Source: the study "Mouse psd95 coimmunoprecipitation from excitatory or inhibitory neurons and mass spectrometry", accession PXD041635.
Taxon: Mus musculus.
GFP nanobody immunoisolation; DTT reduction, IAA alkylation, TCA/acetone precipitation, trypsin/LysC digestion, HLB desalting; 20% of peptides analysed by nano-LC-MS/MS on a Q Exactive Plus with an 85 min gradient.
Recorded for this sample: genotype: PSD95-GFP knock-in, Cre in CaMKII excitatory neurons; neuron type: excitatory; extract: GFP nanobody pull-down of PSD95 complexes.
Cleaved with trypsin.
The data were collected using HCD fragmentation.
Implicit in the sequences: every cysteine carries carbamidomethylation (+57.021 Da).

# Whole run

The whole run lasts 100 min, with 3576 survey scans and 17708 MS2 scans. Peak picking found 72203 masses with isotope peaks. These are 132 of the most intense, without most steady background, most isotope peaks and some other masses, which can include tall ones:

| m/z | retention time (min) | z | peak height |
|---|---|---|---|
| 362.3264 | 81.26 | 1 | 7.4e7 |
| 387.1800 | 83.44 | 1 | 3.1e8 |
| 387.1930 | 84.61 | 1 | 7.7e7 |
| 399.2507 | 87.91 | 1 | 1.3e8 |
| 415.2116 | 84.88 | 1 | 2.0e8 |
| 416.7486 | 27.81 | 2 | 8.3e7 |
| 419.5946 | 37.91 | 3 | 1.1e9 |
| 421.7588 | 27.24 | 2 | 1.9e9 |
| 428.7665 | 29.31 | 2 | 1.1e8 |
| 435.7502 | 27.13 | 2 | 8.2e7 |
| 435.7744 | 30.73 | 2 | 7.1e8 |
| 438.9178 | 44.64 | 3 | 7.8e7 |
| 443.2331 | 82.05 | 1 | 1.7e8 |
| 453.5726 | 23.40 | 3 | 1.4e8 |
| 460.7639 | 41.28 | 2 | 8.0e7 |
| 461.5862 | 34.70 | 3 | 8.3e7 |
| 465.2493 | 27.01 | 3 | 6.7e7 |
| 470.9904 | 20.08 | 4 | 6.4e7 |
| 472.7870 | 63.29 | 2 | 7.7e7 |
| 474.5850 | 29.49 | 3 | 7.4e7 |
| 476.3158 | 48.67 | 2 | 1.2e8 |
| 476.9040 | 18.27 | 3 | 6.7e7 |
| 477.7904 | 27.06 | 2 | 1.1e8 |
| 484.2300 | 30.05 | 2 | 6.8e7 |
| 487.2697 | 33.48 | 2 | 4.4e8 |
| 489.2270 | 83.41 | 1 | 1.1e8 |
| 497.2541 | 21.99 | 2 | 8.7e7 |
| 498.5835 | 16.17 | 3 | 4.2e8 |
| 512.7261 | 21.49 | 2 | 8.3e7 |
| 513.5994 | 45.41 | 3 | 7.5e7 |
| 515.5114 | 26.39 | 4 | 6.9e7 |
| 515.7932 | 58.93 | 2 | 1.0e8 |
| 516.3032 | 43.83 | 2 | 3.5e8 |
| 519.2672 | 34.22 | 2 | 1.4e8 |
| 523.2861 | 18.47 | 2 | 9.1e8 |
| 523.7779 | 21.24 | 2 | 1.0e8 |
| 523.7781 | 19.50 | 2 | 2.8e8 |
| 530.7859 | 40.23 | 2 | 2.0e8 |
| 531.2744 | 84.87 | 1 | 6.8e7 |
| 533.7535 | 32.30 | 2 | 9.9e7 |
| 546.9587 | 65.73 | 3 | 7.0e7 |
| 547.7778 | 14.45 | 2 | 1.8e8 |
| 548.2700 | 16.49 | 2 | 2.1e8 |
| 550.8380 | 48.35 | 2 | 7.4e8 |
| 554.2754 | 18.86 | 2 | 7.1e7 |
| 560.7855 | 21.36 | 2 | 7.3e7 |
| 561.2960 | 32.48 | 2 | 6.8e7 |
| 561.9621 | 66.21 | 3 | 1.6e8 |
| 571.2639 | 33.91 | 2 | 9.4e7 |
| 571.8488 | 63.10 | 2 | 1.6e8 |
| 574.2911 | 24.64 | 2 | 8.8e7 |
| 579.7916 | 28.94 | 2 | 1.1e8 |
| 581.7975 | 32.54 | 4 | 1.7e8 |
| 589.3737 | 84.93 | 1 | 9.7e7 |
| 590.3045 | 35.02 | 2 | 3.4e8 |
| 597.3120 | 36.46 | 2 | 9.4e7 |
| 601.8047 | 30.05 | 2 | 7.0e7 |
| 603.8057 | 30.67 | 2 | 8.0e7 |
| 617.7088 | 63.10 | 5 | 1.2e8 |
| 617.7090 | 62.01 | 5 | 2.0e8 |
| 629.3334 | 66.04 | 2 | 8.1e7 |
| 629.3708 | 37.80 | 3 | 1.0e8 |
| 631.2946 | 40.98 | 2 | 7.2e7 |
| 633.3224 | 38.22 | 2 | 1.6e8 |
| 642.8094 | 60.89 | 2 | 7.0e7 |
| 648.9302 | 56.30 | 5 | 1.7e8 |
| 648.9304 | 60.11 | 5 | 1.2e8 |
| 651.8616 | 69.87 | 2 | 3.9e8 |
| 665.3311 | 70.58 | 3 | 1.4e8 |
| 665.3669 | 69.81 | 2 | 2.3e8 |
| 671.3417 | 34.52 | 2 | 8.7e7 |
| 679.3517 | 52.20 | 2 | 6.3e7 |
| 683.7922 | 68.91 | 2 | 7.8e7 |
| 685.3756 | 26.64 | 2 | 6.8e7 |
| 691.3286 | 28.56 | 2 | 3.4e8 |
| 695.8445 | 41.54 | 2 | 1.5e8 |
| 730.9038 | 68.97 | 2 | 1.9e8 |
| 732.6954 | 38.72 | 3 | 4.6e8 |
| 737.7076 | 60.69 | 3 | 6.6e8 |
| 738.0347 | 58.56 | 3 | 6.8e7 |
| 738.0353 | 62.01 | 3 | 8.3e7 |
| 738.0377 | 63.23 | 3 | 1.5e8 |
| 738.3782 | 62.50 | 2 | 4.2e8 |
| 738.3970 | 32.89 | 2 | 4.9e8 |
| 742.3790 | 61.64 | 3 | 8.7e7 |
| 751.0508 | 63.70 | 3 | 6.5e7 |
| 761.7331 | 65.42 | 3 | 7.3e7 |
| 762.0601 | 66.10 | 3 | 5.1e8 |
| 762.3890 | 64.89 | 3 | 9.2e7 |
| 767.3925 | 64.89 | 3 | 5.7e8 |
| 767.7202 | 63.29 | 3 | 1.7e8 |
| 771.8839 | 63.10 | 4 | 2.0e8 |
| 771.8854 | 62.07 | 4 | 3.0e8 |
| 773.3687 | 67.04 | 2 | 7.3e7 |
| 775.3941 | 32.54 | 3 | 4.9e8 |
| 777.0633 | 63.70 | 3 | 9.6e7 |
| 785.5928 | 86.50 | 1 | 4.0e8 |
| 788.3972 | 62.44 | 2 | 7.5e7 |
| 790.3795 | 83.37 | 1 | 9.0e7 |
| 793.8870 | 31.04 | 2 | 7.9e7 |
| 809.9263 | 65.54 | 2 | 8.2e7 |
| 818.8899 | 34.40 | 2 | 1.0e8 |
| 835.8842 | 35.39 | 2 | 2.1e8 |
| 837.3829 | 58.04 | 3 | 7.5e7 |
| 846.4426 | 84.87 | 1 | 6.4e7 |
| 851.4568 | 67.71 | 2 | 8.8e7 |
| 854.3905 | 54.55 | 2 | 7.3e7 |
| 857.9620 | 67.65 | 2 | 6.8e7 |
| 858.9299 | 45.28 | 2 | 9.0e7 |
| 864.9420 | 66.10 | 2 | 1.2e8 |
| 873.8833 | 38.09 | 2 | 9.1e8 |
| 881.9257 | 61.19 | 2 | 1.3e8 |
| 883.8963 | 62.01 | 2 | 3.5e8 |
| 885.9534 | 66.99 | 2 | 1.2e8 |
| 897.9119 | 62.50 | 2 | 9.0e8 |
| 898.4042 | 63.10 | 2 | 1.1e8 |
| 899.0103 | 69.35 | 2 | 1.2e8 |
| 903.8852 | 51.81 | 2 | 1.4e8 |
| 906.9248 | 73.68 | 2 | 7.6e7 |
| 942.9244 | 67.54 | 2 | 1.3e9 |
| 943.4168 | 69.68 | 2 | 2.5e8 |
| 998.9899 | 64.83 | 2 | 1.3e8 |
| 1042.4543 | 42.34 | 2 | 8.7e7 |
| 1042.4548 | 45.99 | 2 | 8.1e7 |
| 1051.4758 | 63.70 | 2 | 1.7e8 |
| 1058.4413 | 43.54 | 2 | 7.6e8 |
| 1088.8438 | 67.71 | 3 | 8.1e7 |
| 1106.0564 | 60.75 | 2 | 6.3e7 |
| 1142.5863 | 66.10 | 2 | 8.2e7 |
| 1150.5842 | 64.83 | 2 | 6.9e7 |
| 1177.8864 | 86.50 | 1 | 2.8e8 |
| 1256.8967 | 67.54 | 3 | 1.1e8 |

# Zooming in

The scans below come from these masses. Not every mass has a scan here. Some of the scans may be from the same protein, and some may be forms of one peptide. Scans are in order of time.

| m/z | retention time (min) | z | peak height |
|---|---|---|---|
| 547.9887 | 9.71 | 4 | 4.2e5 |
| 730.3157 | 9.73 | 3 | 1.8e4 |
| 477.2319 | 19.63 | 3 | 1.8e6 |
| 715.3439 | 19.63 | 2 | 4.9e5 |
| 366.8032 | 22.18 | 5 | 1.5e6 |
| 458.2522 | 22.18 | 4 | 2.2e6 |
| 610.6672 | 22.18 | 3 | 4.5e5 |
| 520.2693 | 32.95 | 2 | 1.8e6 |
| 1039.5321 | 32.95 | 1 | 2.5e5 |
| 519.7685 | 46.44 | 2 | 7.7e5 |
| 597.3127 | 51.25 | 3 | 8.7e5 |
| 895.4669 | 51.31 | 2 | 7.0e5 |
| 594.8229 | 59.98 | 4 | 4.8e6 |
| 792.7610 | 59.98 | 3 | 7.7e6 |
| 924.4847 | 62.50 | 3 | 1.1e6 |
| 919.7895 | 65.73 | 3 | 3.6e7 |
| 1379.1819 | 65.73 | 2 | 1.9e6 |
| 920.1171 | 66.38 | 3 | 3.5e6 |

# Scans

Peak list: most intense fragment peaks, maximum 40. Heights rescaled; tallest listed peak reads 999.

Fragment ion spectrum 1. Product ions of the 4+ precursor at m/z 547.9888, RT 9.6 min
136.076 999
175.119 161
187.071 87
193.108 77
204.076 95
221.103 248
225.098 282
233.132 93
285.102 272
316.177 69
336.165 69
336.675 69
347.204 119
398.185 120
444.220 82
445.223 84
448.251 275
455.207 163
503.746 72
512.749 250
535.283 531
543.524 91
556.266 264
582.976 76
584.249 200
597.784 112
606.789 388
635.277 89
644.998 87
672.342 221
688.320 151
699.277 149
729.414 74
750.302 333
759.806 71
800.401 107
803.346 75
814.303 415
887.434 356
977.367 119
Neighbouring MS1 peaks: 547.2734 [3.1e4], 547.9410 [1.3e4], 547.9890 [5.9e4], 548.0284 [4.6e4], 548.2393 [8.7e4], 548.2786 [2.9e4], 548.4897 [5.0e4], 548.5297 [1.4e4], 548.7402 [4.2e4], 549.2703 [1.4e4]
Matched peaks: 136.076: immonium Y | 175.119: y1 | 187.071: int(GE) | 221.103: b2-CH4SO | 225.098: int(SH) | 285.102: b2 | 336.675: y6++ | 347.204: y3 | 398.185: b3 | 444.220: y8++ | 448.251: y4 | 455.207: b4 | 503.746: y9-H2O++ | 512.749: y9++ | 535.283: y5 | 556.266: y10++ | 584.249: b5 | 597.784: y11-H2O++ | 606.789: y11++ | 635.277: b6-CH4SO | 672.342: y6 | 688.320: y12++ | 699.277: b6 | 750.302: b13-H2O++ | 800.401: y7 | 803.346: y14++ | 814.303: b7 | 887.434: y8 | 977.367: b8
Candidate: HM(ox)LGEDDYTSHSQHSTATR, probability 99%

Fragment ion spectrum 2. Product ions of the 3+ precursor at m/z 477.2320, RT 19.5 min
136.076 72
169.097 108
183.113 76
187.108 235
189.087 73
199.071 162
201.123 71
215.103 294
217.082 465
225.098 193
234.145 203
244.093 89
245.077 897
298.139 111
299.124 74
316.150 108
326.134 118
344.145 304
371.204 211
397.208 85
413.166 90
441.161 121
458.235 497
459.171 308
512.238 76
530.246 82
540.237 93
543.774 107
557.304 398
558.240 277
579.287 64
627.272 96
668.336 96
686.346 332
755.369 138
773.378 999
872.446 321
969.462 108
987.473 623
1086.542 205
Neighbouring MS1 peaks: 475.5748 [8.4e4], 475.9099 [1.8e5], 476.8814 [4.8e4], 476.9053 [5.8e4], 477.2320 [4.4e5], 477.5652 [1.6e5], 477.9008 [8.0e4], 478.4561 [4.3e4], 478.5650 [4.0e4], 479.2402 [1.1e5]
Matched peaks: 187.108: a2 | 189.087: int(SE-CO) | 199.071: int(SE-H2O) | 215.103: b2 | 217.082: int(SE) | 225.098: int(SH) | 234.145: y2 | 245.077: int(N(deam)E) | 316.150: a3 | 326.134: b3-H2O | 344.145: b3 | 371.204: y3 | 458.235: y4 | 459.171: int(N(deam)EVD) | 530.246: a5 | 543.774: y10++ | 557.304: y5 | 558.240: b5 | 668.336: y6-H2O | 686.346: y6 | 755.369: y7-H2O | 773.378: y7 | 872.446: y8 | 969.462: y9-H2O | 987.473: y9 | 1086.542: y10
Candidate: VN(deam)EVDVSEVSHSK, probability 98%

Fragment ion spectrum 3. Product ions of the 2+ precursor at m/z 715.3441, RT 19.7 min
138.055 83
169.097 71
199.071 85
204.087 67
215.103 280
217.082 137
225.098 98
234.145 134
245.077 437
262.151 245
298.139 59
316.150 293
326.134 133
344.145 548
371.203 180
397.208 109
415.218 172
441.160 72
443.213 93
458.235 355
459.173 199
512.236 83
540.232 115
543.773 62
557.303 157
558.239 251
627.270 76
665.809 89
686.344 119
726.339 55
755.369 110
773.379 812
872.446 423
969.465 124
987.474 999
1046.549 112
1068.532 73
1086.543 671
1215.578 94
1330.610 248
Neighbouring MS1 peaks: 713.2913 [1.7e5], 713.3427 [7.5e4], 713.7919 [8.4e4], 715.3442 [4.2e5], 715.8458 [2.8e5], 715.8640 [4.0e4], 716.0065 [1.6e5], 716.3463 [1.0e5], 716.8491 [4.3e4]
The same neutral mass as scan 2, in a different charge state and at about the same time. Shared peaks include scan 2's y4, y5, y6, y7, y8, y9, y10 and y10++.
Matched peaks: 199.071: int(SE-H2O) | 215.103: b2 | 217.082: int(SE) | 225.098: int(SH) | 234.145: y2 | 245.077: int(N(deam)E) | 316.150: a3 | 326.134: b3-H2O | 344.145: b3 | 371.203: y3 | 415.218: a4 | 443.213: b4 | 458.235: y4 | 459.173: int(N(deam)EVD) | 540.232: b5-H2O | 543.773: y10++ | 557.303: y5 | 558.239: b5 | 665.809: y12++ | 686.344: y6 | 755.369: y7-H2O | 773.379: y7 | 872.446: y8 | 969.465: y9-H2O | 987.474: y9 | 1068.532: y10-H2O | 1086.543: y10 | 1215.578: y11 | 1330.610: y12
Candidate: VN(deam)EVDVSEVSHSK, probability 99%

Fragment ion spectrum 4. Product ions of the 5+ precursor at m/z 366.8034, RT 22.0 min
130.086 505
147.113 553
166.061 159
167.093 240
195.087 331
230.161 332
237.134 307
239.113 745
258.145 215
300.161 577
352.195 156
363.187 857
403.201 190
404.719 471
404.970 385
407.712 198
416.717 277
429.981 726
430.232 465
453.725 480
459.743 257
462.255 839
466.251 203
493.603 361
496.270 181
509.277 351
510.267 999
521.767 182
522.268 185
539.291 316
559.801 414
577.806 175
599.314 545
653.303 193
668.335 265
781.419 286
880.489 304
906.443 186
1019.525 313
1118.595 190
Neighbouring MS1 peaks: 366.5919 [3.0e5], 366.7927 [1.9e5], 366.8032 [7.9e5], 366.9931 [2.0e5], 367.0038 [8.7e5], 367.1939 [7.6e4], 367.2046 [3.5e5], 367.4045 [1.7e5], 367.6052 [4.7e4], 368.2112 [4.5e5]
Matched peaks: 130.086: y1-NH3 | 147.113: y1 | 237.134: int(VH) | 239.113: int(TH) | 258.145: y2-H2O | 300.161: y5++ | 352.195: b3 | 363.187: y3 | 462.255: y4 | 493.603: y13+++ | 510.267: b9++ | 539.291: y14+++ | 599.314: y5 | 1019.525: b9
Candidate: LTHEVRGPELVHVSEK, probability 90%

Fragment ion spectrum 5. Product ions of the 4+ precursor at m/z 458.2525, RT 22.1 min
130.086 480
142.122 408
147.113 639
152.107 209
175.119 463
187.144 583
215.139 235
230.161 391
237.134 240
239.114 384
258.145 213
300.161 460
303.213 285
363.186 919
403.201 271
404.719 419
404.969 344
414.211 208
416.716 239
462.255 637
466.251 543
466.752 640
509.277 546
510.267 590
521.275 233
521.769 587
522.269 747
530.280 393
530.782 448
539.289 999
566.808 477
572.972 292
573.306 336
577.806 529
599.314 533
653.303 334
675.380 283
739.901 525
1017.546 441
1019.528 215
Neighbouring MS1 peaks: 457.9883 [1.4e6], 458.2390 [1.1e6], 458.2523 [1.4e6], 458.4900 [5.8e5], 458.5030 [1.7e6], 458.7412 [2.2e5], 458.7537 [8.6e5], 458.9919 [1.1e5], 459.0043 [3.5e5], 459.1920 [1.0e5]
Same neutral mass as scan 4, at another charge and at about the same time. The peaks in common include that scan's b9, b9++, y1, y3, y4, y5, y5++ and y14+++.
Matched peaks: 130.086: y1-NH3 | 147.113: y1 | 187.144: a2 | 215.139: b2 | 237.134: int(VH) | 239.114: int(TH) | 258.145: y2-H2O | 300.161: y5++ | 363.186: y3 | 404.719: y14++++ | 404.969: y14++++ isotope | 462.255: y4 | 510.267: b9++ | 539.289: y14+++ | 566.808: b10++ | 572.972: y15+++ | 573.306: y15+++ isotope | 599.314: y5 | 675.380: y12++ | 739.901: y13++ | 1019.528: b9
Candidate: LTHEVRGPELVHVSEK, probability 99%

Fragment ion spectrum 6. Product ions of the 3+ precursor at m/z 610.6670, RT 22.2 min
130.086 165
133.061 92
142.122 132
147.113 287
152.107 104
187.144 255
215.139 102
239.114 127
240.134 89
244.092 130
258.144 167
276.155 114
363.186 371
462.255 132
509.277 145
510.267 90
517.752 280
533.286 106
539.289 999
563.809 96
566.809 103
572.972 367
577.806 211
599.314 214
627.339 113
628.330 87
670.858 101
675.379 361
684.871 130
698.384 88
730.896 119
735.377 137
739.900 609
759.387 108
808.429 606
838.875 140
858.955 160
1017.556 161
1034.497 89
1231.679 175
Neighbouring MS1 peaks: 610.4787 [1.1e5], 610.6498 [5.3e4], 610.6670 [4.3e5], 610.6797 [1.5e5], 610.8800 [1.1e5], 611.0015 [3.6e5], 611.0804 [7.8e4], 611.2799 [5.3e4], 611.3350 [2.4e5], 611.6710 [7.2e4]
The same neutral mass as scan 4, in a different charge state and at about the same time. Shared peaks include scan 4's b9++, y1, y3, y4, y5 and y14+++.
Matched peaks: 130.086: y1-NH3 | 147.113: y1 | 187.144: a2 | 215.139: b2 | 239.114: int(TH) | 258.144: y2-H2O | 276.155: y2 | 363.186: y3 | 462.255: y4 | 510.267: b9++ | 539.289: y14+++ | 566.809: b10++ | 572.972: y15+++ | 599.314: y5 | 675.379: y12++ | 684.871: b12++ | 698.384: y6 | 730.896: y13-H2O++ | 739.900: y13++ | 808.429: y14++ | 858.955: y15++ | 1231.679: b11
Candidate: LTHEVRGPELVHVSEK, probability 99%

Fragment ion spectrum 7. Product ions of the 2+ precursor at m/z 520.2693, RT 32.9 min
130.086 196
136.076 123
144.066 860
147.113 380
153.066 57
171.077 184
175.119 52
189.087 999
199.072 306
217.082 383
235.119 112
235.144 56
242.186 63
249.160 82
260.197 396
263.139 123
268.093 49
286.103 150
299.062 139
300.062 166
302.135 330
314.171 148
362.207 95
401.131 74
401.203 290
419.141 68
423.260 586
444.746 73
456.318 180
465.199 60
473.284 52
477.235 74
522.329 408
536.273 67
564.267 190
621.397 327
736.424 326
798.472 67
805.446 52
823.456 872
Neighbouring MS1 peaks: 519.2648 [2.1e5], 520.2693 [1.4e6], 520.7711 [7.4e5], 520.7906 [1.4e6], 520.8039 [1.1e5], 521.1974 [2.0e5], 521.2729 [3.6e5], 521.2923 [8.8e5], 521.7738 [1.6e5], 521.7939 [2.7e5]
Matched peaks: 130.086: y1-NH3 | 136.076: immonium Y | 147.113: y1 | 189.087: a2 | 199.072: b2-H2O | 217.082: b2 | 235.144: int(VY-CO) | 242.186: y2-H2O | 260.197: y2 | 263.139: int(VY) | 286.103: b3-H2O | 302.135: int(SDV) | 314.171: int(DVV) | 362.207: int(VVY) | 401.131: b4-H2O | 401.203: int(SDVV) | 419.141: b4 | 423.260: y3 | 477.235: int(DVVY) | 522.329: y4 | 621.397: y5 | 736.424: y6 | 805.446: y7-H2O | 823.456: y7
Candidate: N(deam)TSDVVYLK, probability 99%

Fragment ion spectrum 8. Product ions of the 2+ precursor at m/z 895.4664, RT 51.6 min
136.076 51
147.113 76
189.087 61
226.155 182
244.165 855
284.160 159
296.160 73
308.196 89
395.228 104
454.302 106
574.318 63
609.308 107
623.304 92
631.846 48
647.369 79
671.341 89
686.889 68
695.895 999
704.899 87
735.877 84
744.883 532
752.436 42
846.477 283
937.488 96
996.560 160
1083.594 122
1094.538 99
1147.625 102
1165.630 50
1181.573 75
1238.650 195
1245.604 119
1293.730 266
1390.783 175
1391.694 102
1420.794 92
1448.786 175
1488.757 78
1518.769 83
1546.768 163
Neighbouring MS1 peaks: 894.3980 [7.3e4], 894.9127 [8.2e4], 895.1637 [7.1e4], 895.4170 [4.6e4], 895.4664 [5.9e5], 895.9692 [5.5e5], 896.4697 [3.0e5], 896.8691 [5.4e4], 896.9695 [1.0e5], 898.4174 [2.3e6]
Matched peaks: 136.076: immonium Y | 147.113: y1 | 189.087: b2 | 226.155: y2-H2O | 244.165: y2 | 284.160: b3-H2O | 308.196: int(LPP) | 395.228: int(SLPP) | 454.302: y4 | 647.369: y12-H3PO4++ | 695.895: y13-H3PO4++ | 735.877: y13-H2O++ | 744.883: y13++ | 752.436: y14-H3PO4++ | 846.477: precursor-H3PO4++ | 996.560: y9-H3PO4 | 1083.594: y10-H3PO4 | 1094.538: y9 | 1181.573: y10 | 1238.650: b12-H3PO4 | 1293.730: y12-H3PO4 | 1390.783: y13-H3PO4 | 1391.694: y12 | 1448.786: b14-H3PO4 | 1488.757: y13 | 1518.769: a14 | 1546.768: b14
Candidate: TSLPPISPGRYS(ph)PIPK, probability 95%

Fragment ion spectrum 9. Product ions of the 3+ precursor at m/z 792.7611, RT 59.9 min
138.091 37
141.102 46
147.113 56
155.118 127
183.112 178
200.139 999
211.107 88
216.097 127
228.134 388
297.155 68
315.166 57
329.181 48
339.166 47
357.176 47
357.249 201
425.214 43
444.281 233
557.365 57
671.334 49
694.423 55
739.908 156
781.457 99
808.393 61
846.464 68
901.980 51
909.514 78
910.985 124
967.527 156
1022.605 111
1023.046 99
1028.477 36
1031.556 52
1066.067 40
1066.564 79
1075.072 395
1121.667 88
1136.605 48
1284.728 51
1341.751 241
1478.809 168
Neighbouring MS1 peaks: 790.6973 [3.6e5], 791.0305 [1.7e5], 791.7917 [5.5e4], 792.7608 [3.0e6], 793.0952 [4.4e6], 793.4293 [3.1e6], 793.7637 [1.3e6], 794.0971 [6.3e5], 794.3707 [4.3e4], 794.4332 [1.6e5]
Matched peaks: 147.113: y1 | 200.139: a2 | 211.107: b2-NH3 | 216.097: int(SQ) | 228.134: b2 | 297.155: b3-H2O | 315.166: b3 | 329.181: int(LSQ) | 339.166: int(IEN-H2O) | 357.176: int(IEN) | 357.249: y3 | 425.214: b4-H2O | 444.281: y4 | 557.365: y5 | 694.423: y6 | 739.908: y13++ | 781.457: y7 | 846.464: y15++ | 901.980: y16-H2O++ | 909.514: y8 | 910.985: y16++ | 967.527: y17++ | 1022.605: y9 | 1023.046: y18-NH3++ | 1031.556: y18++ | 1066.067: y19-H2O++ | 1066.564: y19-NH3++ | 1075.072: y19++ | 1121.667: y10 | 1284.728: y11 | 1341.751: y12 | 1478.809: y13
Candidate: NLSQIENVHGYVLQSHISPLK, probability 99%

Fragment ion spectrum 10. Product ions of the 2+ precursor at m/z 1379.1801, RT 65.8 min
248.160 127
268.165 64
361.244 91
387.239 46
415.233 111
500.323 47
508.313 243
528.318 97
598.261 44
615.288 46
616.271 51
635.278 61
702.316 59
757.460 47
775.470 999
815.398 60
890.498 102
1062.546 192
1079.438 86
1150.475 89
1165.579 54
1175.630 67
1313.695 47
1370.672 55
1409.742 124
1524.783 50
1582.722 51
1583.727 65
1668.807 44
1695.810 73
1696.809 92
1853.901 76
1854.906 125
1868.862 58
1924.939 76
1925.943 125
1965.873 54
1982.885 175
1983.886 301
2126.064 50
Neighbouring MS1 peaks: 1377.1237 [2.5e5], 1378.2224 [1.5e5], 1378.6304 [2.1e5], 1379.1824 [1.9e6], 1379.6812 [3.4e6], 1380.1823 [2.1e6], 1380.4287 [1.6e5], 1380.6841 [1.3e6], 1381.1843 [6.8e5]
Matched peaks: 248.160: y2 | 268.165: int(PGI) | 361.244: y3 | 415.233: int(PGIF) | 508.313: y4 | 528.318: int(PGIFI) | 615.288: b7-H2O | 616.271: b7-NH3 | 635.278: int(PHIGDD) | 702.316: b8-H2O | 757.460: y7-H2O | 775.470: y7 | 815.398: b9-H2O | 890.498: y8 | 1062.546: y10 | 1175.630: y11 | 1370.672: precursor-NH3++ | 1409.742: y13 | 1582.722: b17 | 1583.727: b17 isotope | 1695.810: b18 | 1696.809: b18 isotope | 1853.901: y18 | 1854.906: y18 isotope | 1924.939: y19 | 1925.943: y19 isotope | 1965.873: b21-NH3 | 1982.885: b21 | 1983.886: b21 isotope
Candidate: GNSGLGFSIAGGTDNPHIGDDPGIFITK, probability 90%

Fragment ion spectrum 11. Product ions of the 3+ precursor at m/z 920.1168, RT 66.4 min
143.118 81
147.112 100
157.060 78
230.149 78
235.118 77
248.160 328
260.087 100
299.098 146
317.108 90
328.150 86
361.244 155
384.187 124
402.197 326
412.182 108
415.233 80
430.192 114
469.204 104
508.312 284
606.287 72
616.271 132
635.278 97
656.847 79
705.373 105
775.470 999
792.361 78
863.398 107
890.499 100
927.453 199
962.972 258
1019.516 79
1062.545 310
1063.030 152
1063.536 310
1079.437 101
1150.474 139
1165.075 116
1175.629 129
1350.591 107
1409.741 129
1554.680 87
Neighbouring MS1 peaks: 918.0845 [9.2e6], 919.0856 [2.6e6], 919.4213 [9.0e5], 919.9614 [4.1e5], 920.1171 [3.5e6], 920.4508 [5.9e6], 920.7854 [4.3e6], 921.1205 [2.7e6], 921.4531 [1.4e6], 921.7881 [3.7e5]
Compared with scan 10, the neutral mass is about 0.98 Da heavier. Shared peaks include scan 10's y2, y3, y4, y7, y8, y10, y11 and y13.
Matched peaks: 147.112: y1 | 230.149: y2-H2O | 235.118: int(PH) | 248.160: y2 | 260.087: b3 | 299.098: b4-H2O | 317.108: b4 | 361.244: y3 | 402.197: a5 | 412.182: b5-H2O | 415.233: int(PGIF) | 430.192: b5 | 469.204: b6-H2O | 508.312: y4 | 616.271: b7-H2O | 635.278: int(PHIGDD) | 656.847: y12++ | 705.373: y13++ | 775.470: y7 | 792.361: b17++ | 890.499: y8 | 927.453: y18++ | 962.972: y19++ | 1019.516: y20++ | 1062.545: y10 | 1063.030: y21++ | 1063.536: y21++ isotope | 1165.075: y23++ | 1175.629: y11 | 1409.741: y13
Candidate: GN(deam)SGLGFSIAGGTDNPHIGDDPGIFITK, probability 95%

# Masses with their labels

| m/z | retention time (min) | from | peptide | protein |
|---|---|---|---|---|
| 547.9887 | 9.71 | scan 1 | HM(ox)LGEDDYTSHSQHSTATR | a variant or close relative of Dlg2 |
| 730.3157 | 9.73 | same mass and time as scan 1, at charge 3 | HM(ox)LGEDDYTSHSQHSTATR | a variant or close relative of Dlg2 |
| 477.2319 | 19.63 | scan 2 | VN(deam)EVDVSEVSHSK | Dlg2 |
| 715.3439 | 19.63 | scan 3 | VN(deam)EVDVSEVSHSK | Dlg2 |
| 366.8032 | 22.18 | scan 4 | LTHEVRGPELVHVSEK | Dlg2 |
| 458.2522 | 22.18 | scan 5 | LTHEVRGPELVHVSEK | Dlg2 |
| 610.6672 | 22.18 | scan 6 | LTHEVRGPELVHVSEK | Dlg2 |
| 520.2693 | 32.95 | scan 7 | N(deam)TSDVVYLK | Dlg2 |
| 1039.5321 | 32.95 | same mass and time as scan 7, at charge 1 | N(deam)TSDVVYLK | Dlg2 |
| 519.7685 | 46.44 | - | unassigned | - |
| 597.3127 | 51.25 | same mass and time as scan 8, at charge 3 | TSLPPISPGRYS(ph)PIPK | Dlg2 |
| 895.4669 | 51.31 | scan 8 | TSLPPISPGRYS(ph)PIPK | Dlg2 |
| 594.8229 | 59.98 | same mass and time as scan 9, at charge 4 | NLSQIENVHGYVLQSHISPLK | Dlg2 |
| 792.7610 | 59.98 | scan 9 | NLSQIENVHGYVLQSHISPLK | Dlg2 |
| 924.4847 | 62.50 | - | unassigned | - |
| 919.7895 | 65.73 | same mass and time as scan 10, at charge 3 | GNSGLGFSIAGGTDNPHIGDDPGIFITK | Dlg2 |
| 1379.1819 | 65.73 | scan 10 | GNSGLGFSIAGGTDNPHIGDDPGIFITK | Dlg2 |
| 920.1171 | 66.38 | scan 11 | GN(deam)SGLGFSIAGGTDNPHIGDDPGIFITK | Dlg2 |

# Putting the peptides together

- Scans 1, 2, 3, 4, 5, 6, 7, 8, 9, 10 and 11: 7 peptides of Disks large homolog 2 (Dlg2, Q91XM9) or of its close relatives.